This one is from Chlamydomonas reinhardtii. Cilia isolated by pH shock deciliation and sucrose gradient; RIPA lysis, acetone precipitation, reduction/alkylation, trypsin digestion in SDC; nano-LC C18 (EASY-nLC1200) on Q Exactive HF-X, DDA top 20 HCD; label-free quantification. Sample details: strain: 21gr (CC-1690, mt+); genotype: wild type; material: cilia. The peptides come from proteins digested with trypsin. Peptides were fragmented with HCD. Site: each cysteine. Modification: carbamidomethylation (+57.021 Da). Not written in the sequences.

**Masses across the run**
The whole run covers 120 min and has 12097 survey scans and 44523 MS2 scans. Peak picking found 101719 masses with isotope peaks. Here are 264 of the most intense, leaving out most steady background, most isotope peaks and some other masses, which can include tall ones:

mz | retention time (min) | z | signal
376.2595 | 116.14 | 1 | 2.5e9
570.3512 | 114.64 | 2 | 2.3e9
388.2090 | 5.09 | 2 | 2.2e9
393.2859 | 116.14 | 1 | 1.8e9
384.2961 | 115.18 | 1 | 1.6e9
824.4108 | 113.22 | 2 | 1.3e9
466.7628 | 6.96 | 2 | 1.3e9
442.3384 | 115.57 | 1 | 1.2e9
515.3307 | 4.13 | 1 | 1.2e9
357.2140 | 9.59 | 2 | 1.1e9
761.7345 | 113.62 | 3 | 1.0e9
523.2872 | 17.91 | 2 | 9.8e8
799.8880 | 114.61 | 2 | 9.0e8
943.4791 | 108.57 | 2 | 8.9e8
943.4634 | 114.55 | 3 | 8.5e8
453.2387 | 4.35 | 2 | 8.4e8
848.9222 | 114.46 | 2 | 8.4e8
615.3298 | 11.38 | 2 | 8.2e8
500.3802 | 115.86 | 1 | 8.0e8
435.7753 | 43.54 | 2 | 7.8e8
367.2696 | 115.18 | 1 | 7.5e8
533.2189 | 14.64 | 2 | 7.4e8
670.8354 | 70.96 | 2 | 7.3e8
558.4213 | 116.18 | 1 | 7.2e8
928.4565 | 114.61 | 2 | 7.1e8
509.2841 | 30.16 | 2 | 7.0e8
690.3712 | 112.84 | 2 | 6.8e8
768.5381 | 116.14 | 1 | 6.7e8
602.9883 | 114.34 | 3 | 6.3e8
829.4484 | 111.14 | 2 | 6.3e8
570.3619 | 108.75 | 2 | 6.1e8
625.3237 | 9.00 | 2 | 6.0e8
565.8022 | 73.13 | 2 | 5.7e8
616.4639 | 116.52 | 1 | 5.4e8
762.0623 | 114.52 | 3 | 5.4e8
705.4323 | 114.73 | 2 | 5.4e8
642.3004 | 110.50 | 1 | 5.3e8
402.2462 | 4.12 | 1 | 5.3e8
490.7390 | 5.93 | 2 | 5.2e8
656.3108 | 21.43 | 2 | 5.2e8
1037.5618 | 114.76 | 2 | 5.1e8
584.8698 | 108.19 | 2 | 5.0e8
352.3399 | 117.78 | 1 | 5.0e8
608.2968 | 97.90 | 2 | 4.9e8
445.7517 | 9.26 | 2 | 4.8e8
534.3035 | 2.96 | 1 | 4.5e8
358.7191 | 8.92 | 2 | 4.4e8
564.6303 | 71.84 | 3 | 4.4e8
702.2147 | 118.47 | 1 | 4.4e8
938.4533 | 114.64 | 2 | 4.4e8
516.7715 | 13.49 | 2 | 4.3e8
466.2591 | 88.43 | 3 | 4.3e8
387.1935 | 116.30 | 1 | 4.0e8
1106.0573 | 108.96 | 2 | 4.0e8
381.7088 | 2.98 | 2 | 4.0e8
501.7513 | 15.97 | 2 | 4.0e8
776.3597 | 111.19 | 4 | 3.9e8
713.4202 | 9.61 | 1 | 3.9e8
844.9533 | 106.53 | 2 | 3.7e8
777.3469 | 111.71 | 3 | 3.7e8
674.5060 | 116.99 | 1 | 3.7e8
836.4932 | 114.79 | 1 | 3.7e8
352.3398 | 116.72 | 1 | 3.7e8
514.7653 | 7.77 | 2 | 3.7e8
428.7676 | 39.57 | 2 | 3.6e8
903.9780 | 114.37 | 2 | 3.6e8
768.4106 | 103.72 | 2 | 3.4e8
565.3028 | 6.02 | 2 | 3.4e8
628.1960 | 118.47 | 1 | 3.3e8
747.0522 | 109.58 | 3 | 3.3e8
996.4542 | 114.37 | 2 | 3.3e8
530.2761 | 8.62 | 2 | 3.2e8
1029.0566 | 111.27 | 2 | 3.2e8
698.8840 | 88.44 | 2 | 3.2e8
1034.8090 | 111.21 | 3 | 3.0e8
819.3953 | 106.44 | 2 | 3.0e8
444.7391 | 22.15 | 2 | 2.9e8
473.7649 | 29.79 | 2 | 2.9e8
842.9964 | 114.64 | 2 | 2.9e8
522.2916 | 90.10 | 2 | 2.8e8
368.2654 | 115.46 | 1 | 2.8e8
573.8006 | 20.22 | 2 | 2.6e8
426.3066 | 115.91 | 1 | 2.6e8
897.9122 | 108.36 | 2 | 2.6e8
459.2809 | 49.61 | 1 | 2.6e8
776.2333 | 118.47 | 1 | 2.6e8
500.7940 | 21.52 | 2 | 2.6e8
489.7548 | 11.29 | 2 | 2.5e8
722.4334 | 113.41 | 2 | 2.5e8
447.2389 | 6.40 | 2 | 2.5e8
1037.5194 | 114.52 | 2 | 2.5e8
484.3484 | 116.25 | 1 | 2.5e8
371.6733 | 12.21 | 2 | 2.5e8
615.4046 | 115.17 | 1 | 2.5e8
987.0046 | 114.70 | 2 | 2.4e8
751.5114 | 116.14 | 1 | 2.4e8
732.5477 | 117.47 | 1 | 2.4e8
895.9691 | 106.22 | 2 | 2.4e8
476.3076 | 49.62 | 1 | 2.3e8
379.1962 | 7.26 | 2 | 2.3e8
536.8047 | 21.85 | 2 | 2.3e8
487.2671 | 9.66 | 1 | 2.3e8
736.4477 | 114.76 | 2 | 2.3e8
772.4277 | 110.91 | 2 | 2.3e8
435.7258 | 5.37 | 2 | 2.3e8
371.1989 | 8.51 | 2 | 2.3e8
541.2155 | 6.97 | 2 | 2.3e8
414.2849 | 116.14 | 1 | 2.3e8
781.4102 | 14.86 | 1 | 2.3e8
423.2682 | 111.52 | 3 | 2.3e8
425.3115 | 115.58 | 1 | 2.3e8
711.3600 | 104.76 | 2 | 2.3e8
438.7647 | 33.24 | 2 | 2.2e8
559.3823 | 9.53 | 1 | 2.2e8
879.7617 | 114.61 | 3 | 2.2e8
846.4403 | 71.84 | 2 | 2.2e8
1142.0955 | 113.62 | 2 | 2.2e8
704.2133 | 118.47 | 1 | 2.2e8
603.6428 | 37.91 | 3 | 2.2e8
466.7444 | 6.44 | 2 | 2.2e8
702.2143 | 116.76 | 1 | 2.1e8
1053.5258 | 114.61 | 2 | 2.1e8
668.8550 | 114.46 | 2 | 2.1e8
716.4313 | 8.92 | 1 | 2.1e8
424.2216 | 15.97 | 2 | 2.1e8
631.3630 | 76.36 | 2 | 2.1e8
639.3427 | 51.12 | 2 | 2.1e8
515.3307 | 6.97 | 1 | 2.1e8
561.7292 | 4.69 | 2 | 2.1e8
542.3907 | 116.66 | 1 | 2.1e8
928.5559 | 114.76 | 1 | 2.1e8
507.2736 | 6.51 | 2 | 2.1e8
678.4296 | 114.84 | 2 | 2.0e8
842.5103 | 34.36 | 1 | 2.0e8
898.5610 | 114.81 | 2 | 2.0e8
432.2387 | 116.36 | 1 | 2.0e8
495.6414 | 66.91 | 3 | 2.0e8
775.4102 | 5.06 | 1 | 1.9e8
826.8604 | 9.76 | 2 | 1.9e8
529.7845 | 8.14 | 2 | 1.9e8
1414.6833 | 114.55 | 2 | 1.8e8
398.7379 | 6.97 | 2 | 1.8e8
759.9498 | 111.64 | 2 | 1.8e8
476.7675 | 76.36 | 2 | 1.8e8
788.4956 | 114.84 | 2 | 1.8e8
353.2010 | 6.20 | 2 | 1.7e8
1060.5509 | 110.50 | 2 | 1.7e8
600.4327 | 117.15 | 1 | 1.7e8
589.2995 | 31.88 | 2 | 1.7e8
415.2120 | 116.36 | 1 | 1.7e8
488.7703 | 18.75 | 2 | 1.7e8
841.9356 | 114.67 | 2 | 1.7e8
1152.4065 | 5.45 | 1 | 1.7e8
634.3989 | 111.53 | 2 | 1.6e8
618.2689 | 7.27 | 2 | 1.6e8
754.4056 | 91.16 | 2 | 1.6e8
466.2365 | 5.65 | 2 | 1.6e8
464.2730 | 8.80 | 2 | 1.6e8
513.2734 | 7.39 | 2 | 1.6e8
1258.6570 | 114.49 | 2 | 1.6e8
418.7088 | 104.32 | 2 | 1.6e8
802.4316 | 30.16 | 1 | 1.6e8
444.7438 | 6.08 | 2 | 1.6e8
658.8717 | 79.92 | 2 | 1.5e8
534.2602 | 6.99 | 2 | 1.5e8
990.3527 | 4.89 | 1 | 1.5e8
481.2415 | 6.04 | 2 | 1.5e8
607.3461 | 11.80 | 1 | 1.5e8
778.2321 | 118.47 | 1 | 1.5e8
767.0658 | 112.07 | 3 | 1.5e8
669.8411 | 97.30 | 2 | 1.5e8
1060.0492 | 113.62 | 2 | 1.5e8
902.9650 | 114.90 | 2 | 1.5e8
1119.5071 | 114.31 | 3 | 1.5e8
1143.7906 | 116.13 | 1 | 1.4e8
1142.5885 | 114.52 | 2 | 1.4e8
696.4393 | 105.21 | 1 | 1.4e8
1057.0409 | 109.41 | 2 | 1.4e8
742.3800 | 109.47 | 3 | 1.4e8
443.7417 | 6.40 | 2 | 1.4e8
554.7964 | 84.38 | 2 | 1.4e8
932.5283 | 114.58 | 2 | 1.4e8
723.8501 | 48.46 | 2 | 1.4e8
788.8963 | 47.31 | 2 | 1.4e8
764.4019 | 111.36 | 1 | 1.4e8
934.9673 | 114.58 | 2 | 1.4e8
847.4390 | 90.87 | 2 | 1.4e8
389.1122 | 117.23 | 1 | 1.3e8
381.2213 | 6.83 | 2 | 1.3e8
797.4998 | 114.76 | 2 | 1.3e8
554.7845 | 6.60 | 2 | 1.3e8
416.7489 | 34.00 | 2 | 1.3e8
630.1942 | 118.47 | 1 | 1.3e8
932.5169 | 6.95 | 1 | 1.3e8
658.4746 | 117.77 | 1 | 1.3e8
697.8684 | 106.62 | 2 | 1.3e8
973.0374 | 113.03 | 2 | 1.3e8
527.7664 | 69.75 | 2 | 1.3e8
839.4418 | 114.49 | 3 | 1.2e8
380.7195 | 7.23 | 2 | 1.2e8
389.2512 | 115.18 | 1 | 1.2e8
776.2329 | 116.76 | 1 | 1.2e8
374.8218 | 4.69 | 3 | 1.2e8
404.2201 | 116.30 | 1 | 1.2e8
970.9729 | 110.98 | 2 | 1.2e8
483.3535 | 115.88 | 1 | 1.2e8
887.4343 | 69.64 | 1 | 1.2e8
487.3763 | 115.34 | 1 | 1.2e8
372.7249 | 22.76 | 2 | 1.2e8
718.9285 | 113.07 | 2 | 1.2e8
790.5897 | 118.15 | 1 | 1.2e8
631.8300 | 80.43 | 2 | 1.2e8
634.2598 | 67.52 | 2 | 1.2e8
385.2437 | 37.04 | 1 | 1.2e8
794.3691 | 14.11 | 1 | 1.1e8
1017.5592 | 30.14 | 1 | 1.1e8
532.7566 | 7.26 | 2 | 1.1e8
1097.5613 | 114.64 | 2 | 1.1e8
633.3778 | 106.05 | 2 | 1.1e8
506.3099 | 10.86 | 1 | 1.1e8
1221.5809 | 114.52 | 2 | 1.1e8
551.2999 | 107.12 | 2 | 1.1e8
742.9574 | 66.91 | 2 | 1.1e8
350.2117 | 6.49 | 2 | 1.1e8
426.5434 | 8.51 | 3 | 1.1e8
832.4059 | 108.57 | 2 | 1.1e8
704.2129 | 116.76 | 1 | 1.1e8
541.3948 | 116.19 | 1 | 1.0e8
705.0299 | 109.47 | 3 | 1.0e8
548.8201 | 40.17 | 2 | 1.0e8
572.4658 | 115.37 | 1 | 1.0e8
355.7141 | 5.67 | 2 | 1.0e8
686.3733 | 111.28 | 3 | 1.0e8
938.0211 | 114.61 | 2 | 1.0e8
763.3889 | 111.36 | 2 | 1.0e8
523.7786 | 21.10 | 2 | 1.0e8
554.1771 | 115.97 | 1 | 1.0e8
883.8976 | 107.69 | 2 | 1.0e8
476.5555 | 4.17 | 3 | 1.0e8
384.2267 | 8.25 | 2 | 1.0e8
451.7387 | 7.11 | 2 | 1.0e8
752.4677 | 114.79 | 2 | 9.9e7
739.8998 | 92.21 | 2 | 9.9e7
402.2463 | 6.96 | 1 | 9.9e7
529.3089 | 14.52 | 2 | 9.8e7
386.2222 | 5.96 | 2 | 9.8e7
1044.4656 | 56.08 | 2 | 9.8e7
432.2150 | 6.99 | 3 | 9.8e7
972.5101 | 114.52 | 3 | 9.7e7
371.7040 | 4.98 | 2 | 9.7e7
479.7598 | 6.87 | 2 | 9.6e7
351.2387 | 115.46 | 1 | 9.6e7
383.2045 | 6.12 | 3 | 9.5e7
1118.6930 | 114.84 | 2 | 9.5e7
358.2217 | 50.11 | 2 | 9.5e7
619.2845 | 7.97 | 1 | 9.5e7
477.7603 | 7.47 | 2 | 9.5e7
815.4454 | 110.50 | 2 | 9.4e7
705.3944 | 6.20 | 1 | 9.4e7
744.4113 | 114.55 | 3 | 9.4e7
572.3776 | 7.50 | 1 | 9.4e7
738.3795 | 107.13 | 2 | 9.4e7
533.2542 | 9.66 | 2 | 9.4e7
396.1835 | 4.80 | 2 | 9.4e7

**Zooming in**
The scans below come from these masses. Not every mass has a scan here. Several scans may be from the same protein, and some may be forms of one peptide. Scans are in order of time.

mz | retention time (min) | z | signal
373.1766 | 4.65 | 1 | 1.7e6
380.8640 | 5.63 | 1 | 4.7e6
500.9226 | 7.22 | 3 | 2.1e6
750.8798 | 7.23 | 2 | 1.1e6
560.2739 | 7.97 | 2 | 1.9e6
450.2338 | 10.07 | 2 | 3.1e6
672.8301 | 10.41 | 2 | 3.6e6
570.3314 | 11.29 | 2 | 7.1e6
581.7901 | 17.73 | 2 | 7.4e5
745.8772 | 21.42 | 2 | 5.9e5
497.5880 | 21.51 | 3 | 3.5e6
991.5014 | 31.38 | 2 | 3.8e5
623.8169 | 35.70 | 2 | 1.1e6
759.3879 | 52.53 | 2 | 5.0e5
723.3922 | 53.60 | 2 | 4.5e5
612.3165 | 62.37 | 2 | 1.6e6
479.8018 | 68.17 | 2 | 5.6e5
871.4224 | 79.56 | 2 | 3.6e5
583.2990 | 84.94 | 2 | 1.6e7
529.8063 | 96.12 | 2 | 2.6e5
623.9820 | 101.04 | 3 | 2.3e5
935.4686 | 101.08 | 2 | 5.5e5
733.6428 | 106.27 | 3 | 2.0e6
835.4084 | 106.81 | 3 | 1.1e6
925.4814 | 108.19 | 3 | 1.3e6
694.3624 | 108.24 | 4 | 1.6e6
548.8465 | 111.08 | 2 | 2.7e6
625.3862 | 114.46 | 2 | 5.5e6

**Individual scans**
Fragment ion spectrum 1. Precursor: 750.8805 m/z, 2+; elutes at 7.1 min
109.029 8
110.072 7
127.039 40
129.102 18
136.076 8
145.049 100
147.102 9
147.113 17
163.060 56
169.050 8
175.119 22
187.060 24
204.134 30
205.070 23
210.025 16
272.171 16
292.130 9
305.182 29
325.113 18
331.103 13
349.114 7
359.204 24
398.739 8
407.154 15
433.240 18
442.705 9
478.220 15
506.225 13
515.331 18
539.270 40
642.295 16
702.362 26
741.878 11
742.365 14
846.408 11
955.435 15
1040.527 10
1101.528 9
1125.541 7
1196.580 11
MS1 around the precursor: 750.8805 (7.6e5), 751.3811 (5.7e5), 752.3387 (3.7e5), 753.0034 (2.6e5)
Fragment annotation: 129.102 is y1-H2O, 147.113 is y1, 204.134 is y2, 305.182 is y3, 433.240 is y5, 442.705 is b12++, 478.220 is b13++, 642.295 is b8, 741.878 is parent-H2O++, 742.365 is parent-NH3++, 955.435 is b13, 1125.541 is b15, 1196.580 is b16
Proposed sequence: RGGAGGADAGGGALGATGK
Assignment confidence: 0.90
Not ruled out: none

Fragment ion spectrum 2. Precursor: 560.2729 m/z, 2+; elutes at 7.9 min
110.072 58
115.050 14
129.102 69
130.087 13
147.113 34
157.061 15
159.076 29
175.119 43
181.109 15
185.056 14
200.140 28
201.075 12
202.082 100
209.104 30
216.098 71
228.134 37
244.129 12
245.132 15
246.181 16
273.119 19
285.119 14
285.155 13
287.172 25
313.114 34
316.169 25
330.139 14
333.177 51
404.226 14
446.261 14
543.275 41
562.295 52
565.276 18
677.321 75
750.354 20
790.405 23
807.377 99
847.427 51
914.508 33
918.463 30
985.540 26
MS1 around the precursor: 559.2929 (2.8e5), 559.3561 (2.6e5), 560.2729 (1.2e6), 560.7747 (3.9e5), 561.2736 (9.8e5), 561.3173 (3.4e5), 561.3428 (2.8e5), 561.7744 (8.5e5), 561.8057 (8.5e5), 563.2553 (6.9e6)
Fragment annotation: 175.119 is y1, 185.056 is b2-NH3, 202.082 is b2, 273.119 is b3, 313.114 is b4-NH3, 330.139 is b4, 404.226 is y4, 562.295 is y6, 677.321 is y7, 790.405 is y8, 847.427 is y9, 918.463 is y10
Proposed sequence: SNAGLDSASAAR
Assignment confidence: 0.99
Not ruled out: none

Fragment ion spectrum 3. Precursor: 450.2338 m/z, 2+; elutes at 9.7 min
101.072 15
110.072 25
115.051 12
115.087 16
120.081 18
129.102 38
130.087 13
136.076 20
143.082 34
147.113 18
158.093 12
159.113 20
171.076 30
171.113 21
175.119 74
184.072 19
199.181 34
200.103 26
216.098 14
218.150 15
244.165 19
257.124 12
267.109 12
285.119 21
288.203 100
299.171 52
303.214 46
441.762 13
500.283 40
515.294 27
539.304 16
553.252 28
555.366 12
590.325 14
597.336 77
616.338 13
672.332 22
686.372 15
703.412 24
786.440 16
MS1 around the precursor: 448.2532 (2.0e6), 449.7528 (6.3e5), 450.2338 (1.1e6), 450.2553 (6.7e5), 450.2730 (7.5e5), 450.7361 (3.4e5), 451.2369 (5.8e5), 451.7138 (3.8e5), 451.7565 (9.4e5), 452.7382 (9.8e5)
Fragment annotation: 115.051 is b2, 158.093 is y1-NH3, 175.119 is y1, 184.072 is b3-H2O, 285.119 is b4-H2O, 288.203 is y2, 299.171 is y5++, 500.283 is y4, 597.336 is y5
Proposed sequence: GGSTPPDLR
Assignment confidence: 0.99
Not ruled out: none

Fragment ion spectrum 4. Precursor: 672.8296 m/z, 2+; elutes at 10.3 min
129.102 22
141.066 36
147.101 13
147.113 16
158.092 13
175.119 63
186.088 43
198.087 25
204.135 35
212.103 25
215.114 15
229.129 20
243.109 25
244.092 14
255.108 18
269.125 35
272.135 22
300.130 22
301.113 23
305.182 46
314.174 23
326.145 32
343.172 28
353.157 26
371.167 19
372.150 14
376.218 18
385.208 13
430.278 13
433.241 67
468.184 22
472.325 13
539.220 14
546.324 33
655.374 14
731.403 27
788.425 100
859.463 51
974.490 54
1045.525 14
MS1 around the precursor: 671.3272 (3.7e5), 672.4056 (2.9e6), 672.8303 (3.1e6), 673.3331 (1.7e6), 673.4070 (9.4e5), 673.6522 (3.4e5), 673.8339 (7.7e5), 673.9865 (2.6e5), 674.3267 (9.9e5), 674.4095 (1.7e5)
Compared with scan 1, this peptide measures about 156.10 Da lighter. Recurring here: that scan's y1, y2, y3 and y5.
Fragment annotation: 129.102 is y1-H2O, 147.113 is y1, 158.092 is a3, 186.088 is b3, 204.135 is y2, 215.114 is a4, 243.109 is b4, 244.092 is int GAD, 272.135 is a5, 300.130 is b5, 301.113 is int GGAD, 305.182 is y3, 343.172 is a6, 353.157 is b6-H2O, 371.167 is b6, 376.218 is y4, 433.241 is y5, 468.184 is b7-H2O, 539.220 is b8-H2O, 546.324 is y6, 731.403 is y9, 788.425 is y10, 859.463 is y11, 974.490 is y12, 1045.525 is y13
Proposed sequence: GGAGGADAGGGALGATGK
Assignment confidence: 0.99
Not ruled out: none

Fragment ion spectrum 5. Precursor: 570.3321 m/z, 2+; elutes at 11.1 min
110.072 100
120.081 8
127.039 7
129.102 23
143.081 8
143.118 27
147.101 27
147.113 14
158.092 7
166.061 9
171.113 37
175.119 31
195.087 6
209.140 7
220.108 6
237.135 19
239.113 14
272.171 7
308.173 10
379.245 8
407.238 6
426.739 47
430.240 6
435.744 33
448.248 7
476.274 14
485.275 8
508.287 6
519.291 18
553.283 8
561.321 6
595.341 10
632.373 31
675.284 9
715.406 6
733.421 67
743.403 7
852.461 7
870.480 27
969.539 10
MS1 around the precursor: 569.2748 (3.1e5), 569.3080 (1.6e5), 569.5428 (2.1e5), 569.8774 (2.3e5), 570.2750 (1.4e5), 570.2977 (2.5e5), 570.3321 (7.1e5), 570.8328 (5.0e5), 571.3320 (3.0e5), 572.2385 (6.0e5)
Fragment annotation: 110.072 is immonium H, 143.118 is a2, 158.092 is y1-NH3, 171.113 is b2, 175.119 is y1, 209.140 is int VH-CO, 237.135 is int VH, 239.113 is int HT, 308.173 is y6-NH3++, 379.245 is a4, 407.238 is b4, 426.739 is y8-H2O++, 430.240 is y4-H2O, 435.744 is y8++, 448.248 is y4, 476.274 is y9-H2O++, 485.275 is y9++, 508.287 is b5, 519.291 is y5, 561.321 is parent-H2O++, 632.373 is y6, 715.406 is y7-H2O, 733.421 is y7, 852.461 is y8-H2O, 870.480 is y8, 969.539 is y9
Proposed sequence: AVVHTLATTAR
Assignment confidence: 0.99
Not ruled out: none

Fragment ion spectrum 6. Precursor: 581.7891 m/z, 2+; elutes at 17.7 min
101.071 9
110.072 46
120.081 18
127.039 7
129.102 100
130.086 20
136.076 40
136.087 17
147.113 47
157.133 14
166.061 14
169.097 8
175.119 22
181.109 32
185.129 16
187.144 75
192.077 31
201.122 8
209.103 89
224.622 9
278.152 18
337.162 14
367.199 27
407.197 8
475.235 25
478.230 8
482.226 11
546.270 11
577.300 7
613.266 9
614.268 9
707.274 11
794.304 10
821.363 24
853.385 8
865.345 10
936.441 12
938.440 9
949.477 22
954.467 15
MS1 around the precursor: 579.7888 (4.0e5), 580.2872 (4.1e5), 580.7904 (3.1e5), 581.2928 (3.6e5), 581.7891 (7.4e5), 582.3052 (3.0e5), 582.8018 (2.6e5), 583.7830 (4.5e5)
Fragment annotation: 101.071 is immonium Q, 110.072 is immonium H, 129.102 is y1-H2O, 130.086 is y1-NH3, 136.076 is immonium Y, 147.113 is y1, 181.109 is a2, 209.103 is b2, 337.162 is b3, 367.199 is y3, 482.226 is y4, 613.266 is y5, 614.268 is y5 isotope
Proposed sequence: AHQLVMDGYK as its M+1 isotope
Assignment confidence: 0.60
Not ruled out: AHQ(+0.98)LVMDGYK, probability 0.30

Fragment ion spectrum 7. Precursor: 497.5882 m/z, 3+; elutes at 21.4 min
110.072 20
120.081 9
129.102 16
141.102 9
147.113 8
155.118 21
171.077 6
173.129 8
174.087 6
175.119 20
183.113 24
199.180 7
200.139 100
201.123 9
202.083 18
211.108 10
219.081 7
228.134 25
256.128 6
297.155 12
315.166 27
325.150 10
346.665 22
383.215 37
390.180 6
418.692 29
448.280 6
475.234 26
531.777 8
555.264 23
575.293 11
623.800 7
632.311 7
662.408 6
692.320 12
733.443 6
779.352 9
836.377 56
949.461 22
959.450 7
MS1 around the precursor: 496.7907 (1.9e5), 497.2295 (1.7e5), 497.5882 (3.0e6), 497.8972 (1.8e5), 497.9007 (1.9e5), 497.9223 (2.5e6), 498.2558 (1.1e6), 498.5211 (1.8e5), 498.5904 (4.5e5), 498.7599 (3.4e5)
Fragment annotation: 110.072 is immonium H, 173.129 is int SL-CO, 174.087 is int NS-CO, 175.119 is y1, 183.113 is int SL-H2O, 200.139 is a2, 201.123 is int SL, 202.083 is int NS, 211.108 is b2-NH3, 228.134 is b2, 297.155 is int LNS-H2O, 315.166 is int LNS, 325.150 is b3-NH3, 346.665 is y6++, 383.215 is y3, 390.180 is y7++, 418.692 is y8++, 475.234 is y9++, 531.777 is y10++, 555.264 is y5, 575.293 is y11++, 623.800 is y12-NH3++, 632.311 is y12++, 692.320 is y6, 779.352 is y7, 836.377 is y8, 949.461 is y9
Proposed sequence: NLNSLIGSHGDHAR
Assignment confidence: 0.99
Not ruled out: none

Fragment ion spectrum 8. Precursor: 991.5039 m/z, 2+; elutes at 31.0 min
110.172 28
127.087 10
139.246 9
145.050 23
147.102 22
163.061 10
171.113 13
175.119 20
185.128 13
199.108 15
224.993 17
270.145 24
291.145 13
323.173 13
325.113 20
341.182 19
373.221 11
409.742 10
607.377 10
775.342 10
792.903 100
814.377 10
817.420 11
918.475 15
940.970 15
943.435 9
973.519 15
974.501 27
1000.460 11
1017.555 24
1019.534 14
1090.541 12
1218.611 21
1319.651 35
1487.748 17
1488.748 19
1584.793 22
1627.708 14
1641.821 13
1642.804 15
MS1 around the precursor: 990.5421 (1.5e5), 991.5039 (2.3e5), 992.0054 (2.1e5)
Fragment annotation: 171.113 is a2, 175.119 is y1, 199.108 is b2, 270.145 is b3, 323.173 is b4-H2O, 341.182 is b4, 373.221 is y3, 792.903 is y18++, 817.420 is y9, 918.475 is y10, 940.970 is y22++, 1090.541 is y12, 1218.611 is y14, 1319.651 is y15, 1487.748 is y17, 1488.748 is y17 isotope, 1584.793 is y18, 1641.821 is y19
Proposed sequence: TPAAGPPATGAATTSGGTAAPTR
Assignment confidence: 0.99
Not ruled out: none

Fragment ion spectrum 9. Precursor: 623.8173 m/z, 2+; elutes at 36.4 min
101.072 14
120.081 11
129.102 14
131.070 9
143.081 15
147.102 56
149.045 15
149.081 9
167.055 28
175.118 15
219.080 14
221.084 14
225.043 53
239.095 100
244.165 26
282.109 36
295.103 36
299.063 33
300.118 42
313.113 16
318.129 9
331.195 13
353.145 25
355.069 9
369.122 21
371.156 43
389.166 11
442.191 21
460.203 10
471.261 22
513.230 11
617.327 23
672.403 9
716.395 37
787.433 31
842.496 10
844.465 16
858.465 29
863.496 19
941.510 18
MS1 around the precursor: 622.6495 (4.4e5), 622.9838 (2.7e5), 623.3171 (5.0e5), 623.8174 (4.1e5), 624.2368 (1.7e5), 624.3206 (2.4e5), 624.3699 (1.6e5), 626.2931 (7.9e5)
Fragment annotation: 101.072 is immonium Q, 175.118 is y1, 219.080 is b2, 471.261 is y10++, 716.395 is y7, 787.433 is y8, 844.465 is y9, 941.510 is y10
Proposed sequence: SMSPGAGGVSLQR
Assignment confidence: 0.99
Not ruled out: none

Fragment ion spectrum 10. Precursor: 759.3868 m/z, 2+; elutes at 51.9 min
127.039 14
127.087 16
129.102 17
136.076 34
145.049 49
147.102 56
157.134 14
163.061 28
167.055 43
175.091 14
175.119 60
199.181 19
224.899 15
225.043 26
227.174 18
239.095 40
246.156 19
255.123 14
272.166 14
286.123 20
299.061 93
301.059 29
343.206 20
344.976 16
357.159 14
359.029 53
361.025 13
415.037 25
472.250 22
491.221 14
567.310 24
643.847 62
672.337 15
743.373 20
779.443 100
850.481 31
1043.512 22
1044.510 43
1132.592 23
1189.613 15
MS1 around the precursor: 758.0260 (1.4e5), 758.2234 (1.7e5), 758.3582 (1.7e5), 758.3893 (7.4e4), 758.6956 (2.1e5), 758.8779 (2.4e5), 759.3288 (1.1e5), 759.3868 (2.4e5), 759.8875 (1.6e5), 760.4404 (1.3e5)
Fragment annotation: 175.119 is y1, 272.166 is y2, 343.206 is y3, 472.250 is y4, 643.847 is y13++, 779.443 is y7, 850.481 is y8, 1132.592 is y11, 1189.613 is y12
Proposed sequence: SGSPGPGQAPPLEAPR
Assignment confidence: 0.90
Not ruled out: none

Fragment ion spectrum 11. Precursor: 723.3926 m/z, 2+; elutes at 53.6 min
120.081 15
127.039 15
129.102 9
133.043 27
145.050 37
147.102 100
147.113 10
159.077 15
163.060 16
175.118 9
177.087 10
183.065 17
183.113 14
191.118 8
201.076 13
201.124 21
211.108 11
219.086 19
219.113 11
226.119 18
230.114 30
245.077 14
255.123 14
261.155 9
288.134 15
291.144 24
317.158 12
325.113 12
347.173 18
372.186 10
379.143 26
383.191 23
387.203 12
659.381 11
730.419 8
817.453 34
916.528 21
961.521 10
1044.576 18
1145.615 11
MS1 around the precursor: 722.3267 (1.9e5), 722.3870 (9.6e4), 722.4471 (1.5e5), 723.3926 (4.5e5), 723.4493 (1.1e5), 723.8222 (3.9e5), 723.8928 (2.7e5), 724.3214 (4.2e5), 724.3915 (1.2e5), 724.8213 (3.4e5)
Fragment annotation: 159.077 is b2, 175.118 is y1, 230.114 is b3, 659.381 is y7, 730.419 is y8, 817.453 is y9, 916.528 is y10, 1044.576 is y12, 1145.615 is y13
Proposed sequence: SAAATGAVSAGAATLAR
Assignment confidence: 0.99
Not ruled out: none

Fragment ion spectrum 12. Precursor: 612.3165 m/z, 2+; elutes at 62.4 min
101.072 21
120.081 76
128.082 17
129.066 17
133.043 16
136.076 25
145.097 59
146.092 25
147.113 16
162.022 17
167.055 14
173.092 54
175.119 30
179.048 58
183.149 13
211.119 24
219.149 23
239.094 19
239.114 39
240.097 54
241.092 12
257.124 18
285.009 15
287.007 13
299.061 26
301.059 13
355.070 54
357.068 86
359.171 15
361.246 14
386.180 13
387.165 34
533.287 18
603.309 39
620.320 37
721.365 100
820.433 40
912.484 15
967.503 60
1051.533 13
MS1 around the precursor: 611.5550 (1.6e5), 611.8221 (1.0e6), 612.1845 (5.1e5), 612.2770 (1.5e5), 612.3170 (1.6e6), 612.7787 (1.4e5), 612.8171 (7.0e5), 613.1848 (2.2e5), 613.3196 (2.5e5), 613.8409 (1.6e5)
Fragment annotation: 101.072 is a1, 120.081 is immonium F, 175.119 is y1, 239.114 is b2-H2O, 240.097 is b2-NH3, 257.124 is b2, 386.180 is b3-H2O, 387.165 is b3-NH3, 533.287 is y5, 603.309 is parent-H2O++, 620.320 is y6, 721.365 is y7, 820.433 is y8, 967.503 is y9
Proposed sequence: QQFVTSGGLMR
Assignment confidence: 0.99
Not ruled out: none

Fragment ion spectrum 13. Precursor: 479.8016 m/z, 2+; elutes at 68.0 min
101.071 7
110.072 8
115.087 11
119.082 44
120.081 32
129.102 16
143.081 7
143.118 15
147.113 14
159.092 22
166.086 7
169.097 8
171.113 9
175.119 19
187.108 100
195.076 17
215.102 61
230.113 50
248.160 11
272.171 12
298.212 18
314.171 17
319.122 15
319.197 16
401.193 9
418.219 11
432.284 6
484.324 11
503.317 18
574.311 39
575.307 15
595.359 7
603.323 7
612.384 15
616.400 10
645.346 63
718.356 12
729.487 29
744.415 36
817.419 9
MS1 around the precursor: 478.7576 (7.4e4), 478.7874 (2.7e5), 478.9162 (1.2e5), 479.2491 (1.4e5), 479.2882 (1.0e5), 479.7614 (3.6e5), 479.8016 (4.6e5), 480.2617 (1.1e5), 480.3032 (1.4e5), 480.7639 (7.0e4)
Fragment annotation: 101.071 is immonium Q, 129.102 is y1-H2O, 147.113 is y1, 230.113 is b2, 248.160 is y2, 319.197 is y3, 432.284 is y4, 503.317 is y5, 616.400 is y6, 729.487 is y7
Proposed sequence: TQLLALATK
Assignment confidence: 0.99
Not ruled out: none
Probably co-isolated: DVVAGVWGR, 2+, precursor 479.76. Ions: 175.119 is y1, 215.102 is b2, 314.171 is b3, 418.219 is y3, 574.311 is y5, 645.346 is y6, 744.415 is y7

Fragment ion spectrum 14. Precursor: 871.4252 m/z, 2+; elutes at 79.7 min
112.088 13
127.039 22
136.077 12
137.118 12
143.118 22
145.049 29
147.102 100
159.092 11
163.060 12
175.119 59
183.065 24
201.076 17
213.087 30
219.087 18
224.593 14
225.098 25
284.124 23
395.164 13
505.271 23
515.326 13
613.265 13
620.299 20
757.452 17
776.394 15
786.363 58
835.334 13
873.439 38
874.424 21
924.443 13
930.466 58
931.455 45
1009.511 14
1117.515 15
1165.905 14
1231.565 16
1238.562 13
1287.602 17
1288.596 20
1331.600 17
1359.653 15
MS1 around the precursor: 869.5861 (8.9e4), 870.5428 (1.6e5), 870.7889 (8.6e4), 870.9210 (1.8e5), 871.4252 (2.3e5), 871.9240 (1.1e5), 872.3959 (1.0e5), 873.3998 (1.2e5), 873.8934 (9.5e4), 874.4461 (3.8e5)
Fragment annotation: 112.088 is immonium R-NH3, 143.118 is a2, 159.092 is immonium W, 175.119 is y1, 284.124 is int PDA, 505.271 is y5, 620.299 is y6, 776.394 is y8, 873.439 is y9, 930.466 is y10, 1287.602 is y14, 1288.596 is y14 isotope
Proposed sequence: AVPDAGGGWGPGVDAATSR as its M+1 isotope
Assignment confidence: 0.90
Not ruled out: none

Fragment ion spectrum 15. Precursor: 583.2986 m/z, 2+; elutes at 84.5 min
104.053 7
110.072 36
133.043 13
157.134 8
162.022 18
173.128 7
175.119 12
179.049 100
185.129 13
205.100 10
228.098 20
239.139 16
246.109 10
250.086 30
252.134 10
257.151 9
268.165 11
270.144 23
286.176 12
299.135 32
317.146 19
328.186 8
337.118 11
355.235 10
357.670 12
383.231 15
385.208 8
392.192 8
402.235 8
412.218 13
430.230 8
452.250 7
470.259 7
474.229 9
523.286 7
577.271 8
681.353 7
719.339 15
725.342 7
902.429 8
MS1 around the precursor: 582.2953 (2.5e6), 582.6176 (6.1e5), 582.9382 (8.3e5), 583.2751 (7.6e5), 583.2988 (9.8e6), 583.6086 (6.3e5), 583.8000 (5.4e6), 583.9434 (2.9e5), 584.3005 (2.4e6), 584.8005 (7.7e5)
Fragment annotation: no ion series assigned
Proposed sequence: none found

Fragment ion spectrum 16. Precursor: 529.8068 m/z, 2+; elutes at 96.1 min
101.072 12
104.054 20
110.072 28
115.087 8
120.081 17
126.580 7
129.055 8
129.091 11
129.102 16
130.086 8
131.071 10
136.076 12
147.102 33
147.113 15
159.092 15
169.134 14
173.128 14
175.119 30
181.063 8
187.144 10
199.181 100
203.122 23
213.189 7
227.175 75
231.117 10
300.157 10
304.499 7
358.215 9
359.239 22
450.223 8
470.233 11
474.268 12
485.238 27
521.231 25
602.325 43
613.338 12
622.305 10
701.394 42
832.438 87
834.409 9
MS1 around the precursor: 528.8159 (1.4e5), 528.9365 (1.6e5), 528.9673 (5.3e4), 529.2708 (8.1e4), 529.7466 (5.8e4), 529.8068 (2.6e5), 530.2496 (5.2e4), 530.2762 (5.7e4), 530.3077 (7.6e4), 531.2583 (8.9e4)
Fragment annotation: 101.072 is immonium Q, 104.054 is immonium M, 175.119 is y1, 199.181 is a2, 203.122 is int MV-CO, 227.175 is b2, 231.117 is int MV, 300.157 is int DAL, 358.215 is b3, 359.239 is y3, 474.268 is y4, 602.325 is y5, 701.394 is y6, 832.438 is y7
Proposed sequence: LLMVQDALR
Assignment confidence: 0.99
Not ruled out: none

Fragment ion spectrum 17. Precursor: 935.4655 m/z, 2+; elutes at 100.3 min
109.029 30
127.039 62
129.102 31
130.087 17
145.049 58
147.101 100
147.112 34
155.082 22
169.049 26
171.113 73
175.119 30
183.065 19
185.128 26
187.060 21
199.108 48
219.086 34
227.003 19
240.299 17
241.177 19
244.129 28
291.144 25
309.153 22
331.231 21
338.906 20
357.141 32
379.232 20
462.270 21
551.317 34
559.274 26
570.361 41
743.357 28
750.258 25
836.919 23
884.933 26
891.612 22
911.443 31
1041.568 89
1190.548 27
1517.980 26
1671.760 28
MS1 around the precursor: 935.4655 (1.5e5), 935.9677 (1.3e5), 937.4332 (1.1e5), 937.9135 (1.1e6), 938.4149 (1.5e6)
Fragment annotation: 129.102 is y1-H2O, 130.087 is y1-NH3, 147.112 is y1, 171.113 is a2, 199.108 is b2, 331.231 is y3, 379.232 is int PPLA, 462.270 is b5-H2O, 551.317 is b6, 570.361 is y6, 884.933 is y18++, 1190.548 is y12
Proposed sequence: TPPLAAEVCSGGCPAALAK
Assignment confidence: 0.90
Not ruled out: none

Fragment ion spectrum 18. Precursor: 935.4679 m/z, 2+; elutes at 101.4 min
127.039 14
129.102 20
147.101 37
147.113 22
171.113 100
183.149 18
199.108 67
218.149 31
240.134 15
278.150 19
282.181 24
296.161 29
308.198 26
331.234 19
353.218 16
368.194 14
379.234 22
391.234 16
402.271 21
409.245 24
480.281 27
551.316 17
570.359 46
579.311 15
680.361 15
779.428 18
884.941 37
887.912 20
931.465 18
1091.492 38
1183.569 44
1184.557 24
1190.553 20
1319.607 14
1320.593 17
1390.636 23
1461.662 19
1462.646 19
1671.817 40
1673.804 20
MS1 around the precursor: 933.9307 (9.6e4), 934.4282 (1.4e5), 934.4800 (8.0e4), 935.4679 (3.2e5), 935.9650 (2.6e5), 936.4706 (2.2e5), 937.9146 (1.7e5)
The same precursor as scan 17. Shared peaks include scan 17's b2, b6, y1, y3, y6, y12 and y18++.
Fragment annotation: 129.102 is y1-H2O, 147.113 is y1, 171.113 is a2, 199.108 is b2, 218.149 is y2, 240.134 is int PAA, 278.150 is b3-H2O, 282.181 is int PLA, 296.161 is b3, 308.198 is int PPL, 331.234 is y3, 353.218 is int PLAA, 379.234 is int PPLA, 391.234 is b4-H2O, 402.271 is y4, 409.245 is b4, 480.281 is b5, 551.316 is b6, 570.359 is y6, 579.311 is int PPLAAE, 680.361 is b7, 779.428 is b8, 884.941 is y18++, 931.465 is y10, 1091.492 is y11, 1190.553 is y12, 1319.607 is y13, 1390.636 is y14, 1461.662 is y15, 1671.817 is y17
Proposed sequence: TPPLAAEVCSGGCPAALAK
Assignment confidence: 0.99
Not ruled out: none

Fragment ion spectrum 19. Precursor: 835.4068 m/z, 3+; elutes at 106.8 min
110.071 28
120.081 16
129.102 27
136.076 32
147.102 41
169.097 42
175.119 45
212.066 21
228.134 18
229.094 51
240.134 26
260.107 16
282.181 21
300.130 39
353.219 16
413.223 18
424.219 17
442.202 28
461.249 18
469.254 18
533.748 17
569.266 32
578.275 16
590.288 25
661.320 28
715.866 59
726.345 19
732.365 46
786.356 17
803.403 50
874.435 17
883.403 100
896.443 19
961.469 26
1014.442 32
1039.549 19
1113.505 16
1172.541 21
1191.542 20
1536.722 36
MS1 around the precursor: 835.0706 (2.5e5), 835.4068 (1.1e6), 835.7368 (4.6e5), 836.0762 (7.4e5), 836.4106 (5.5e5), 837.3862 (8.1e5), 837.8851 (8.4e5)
Fragment annotation: 110.071 is immonium H, 175.119 is y1, 212.066 is b2-NH3, 229.094 is b2, 240.134 is int PAA, 282.181 is int PAL, 300.130 is b3, 353.219 is int PALA, 413.223 is y3, 424.219 is int PSPAA, 442.202 is y9++, 786.356 is y8, 883.403 is y9, 896.443 is b9, 1014.442 is y10, 1113.505 is y11, 1536.722 is y16
Proposed sequence: NNASLDPALAPSPAAVMPSGGGDTHR as its M+1 isotope
Assignment confidence: 0.90
Not ruled out: none

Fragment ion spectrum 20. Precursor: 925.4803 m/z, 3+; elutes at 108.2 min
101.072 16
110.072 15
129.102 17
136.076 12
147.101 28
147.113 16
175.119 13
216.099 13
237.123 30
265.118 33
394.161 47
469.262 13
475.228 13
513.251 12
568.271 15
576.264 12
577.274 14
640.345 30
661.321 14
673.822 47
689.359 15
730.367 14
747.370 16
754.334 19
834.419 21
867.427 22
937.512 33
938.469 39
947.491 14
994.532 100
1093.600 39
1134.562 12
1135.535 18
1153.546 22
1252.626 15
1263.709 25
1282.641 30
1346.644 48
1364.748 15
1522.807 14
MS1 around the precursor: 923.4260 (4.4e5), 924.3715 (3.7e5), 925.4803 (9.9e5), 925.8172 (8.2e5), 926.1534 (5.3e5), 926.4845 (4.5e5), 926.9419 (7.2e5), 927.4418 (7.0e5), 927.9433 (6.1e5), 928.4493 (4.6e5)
Fragment annotation: 101.072 is immonium Q, 110.072 is immonium H, 129.102 is y1-H2O, 147.113 is y1, 216.099 is int SQ, 469.262 is y9++, 513.251 is b10++, 568.271 is b11-H2O++, 577.274 is b11++, 640.345 is y6, 661.321 is b13-H2O++, 747.370 is b15-H2O++, 754.334 is b7, 867.427 is b8, 937.512 is y9, 938.469 is b9, 994.532 is y10, 1093.600 is y11, 1135.535 is b11-H2O, 1153.546 is b11, 1252.626 is b12, 1263.709 is y13, 1364.748 is y14, 1522.807 is y16
Proposed sequence: IASHSEELASQVSATGLVGPTVGHLADK
Assignment confidence: 0.90
Not ruled out: none

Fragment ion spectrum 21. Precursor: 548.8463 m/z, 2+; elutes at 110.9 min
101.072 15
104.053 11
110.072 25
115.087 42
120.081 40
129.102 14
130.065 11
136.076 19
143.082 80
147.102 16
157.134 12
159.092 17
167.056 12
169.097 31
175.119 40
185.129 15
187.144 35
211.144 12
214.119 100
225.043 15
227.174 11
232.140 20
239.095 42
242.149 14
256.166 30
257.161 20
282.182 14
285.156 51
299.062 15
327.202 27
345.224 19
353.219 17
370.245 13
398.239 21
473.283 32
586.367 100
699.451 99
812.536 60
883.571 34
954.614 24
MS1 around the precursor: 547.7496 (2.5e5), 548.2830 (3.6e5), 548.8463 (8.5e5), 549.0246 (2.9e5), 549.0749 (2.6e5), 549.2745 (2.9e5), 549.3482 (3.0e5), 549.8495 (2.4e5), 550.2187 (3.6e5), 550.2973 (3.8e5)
Fragment annotation: 101.072 is immonium Q, 115.087 is a2, 143.082 is b2, 157.134 is int AL-CO, 175.119 is y1, 185.129 is int AL, 214.119 is b3, 227.174 is int LL, 232.140 is y2, 242.149 is int LQ, 256.166 is int AAL, 257.161 is a4, 285.156 is b4, 327.202 is int AAAL, 345.224 is y3, 370.245 is a5, 398.239 is b5, 473.283 is y4, 586.367 is y5, 699.451 is y6, 812.536 is y7, 883.571 is y8, 954.614 is y9
Proposed sequence: AAAALLLQLGR
Assignment confidence: 0.99
Not ruled out: none

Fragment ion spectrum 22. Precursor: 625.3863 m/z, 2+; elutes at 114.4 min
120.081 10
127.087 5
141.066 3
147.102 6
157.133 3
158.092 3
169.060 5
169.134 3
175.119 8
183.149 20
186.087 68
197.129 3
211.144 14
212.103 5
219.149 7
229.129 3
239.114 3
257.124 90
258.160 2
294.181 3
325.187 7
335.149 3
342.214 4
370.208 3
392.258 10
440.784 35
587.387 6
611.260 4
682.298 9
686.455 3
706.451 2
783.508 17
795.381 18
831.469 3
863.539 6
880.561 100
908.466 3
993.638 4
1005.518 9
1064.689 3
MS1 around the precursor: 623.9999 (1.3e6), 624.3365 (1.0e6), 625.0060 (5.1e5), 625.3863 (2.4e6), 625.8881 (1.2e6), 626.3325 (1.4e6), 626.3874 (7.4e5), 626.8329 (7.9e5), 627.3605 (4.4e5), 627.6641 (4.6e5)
Fragment annotation: 158.092 is a2, 169.060 is b2-NH3, 169.134 is int PV-CO, 175.119 is y1, 183.149 is int LP-CO, 186.087 is b2, 197.129 is int PV, 211.144 is int LP, 229.129 is a3, 239.114 is b3-H2O, 257.124 is b3, 294.181 is int PPV, 342.214 is a4, 370.208 is b4, 392.258 is y7++, 440.784 is y8++, 587.387 is y5, 686.455 is y6, 783.508 is y7, 863.539 is y8-NH3, 880.561 is y8, 993.638 is y9, 1064.689 is y10
Proposed sequence: ANALPPVSLLVR
Assignment confidence: 0.99
Not ruled out: none

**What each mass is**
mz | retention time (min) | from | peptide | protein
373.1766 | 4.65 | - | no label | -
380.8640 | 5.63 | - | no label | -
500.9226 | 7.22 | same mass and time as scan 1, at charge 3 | RGGAGGADAGGGALGATGK | Uncharacterized protein (A0A2K3D452)
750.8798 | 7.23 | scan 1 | RGGAGGADAGGGALGATGK | Uncharacterized protein (A0A2K3D452)
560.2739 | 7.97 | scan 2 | SNAGLDSASAAR | Flagellar associated protein (A0A2K3DV63)
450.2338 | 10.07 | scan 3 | GGSTPPDLR | Uncharacterized protein (A0A2K3D452)
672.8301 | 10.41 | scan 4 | GGAGGADAGGGALGATGK | Uncharacterized protein (A0A2K3D452)
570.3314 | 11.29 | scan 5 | AVVHTLATTAR | Uncharacterized protein (A0A2K3D452)
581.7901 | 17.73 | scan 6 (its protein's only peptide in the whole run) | AHQLVMDGYK as its M+1 isotope (uncertain) | Serine/threonine-protein phosphatase (A8JDN1) (rests on one peptide)
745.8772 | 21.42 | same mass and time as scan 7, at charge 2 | NLNSLIGSHGDHAR | Uncharacterized protein (A0A2K3D452)
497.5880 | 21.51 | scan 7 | NLNSLIGSHGDHAR | Uncharacterized protein (A0A2K3D452)
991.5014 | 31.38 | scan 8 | TPAAGPPATGAATTSGGTAAPTR | Flagellar associated protein (A0A2K3DV63)
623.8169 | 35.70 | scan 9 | SMSPGAGGVSLQR | Flagellar associated protein (A0A2K3DV63)
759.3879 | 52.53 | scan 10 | SGSPGPGQAPPLEAPR | Flagellar associated protein (A0A2K3DV63)
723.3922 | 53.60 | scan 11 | SAAATGAVSAGAATLAR | Flagellar associated protein (A0A2K3DV63)
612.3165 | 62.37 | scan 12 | QQFVTSGGLMR | Uncharacterized protein (A0A2K3D452)
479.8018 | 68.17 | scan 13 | TQLLALATK | Flagellar associated protein (A0A2K3DV63)
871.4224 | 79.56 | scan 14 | AVPDAGGGWGPGVDAATSR as its M+1 isotope | Flagellar associated protein (A0A2K3DV63)
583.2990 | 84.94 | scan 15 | no label | -
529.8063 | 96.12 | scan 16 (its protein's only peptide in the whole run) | LLMVQDALR | Cyclic nucleotide-binding domain-containing protein (A0A2K3D5Y0) (rests on one peptide)
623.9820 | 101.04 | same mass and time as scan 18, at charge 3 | TPPLAAEVCSGGCPAALAK | Uncharacterized protein (A0A2K3D452)
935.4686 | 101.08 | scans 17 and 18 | TPPLAAEVCSGGCPAALAK | Uncharacterized protein (A0A2K3D452)
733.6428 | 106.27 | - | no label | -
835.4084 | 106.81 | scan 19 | NNASLDPALAPSPAAVMPSGGGDTHR as its M+1 isotope | Flagellar associated protein (A0A2K3DV63)
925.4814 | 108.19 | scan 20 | IASHSEELASQVSATGLVGPTVGHLADK | Uncharacterized protein (A0A2K3D452)
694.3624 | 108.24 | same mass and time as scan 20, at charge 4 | IASHSEELASQVSATGLVGPTVGHLADK | Uncharacterized protein (A0A2K3D452)
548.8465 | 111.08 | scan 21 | AAAALLLQLGR | Uncharacterized protein (A0A2K3D452)
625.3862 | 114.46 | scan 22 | ANALPPVSLLVR | Uncharacterized protein (A0A2K3D452)

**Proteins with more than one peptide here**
- Scans 1, 3, 4, 5, 7, 12, 17, 18, 20, 21 and 22: 10 peptides of Uncharacterized protein (CHLRE_12g522150v5, A0A2K3D452). These scans cover residues 168-181, 208-218, 230-250, 260-287, 295-305, 307-325, 373-391 and 524-534 of its 571 residues.
- Scans 2, 8, 9, 10, 11, 13, 14 and 19: 8 peptides of Flagellar associated protein (CHLRE_03g144887v5, A0A2K3DV63). These scans cover residues 1062-1078, 1371-1383, 1551-1562, 1853-1878, 2019-2027, 2231-2253, 2564-2582 and 2747-2762 of its 2974 residues.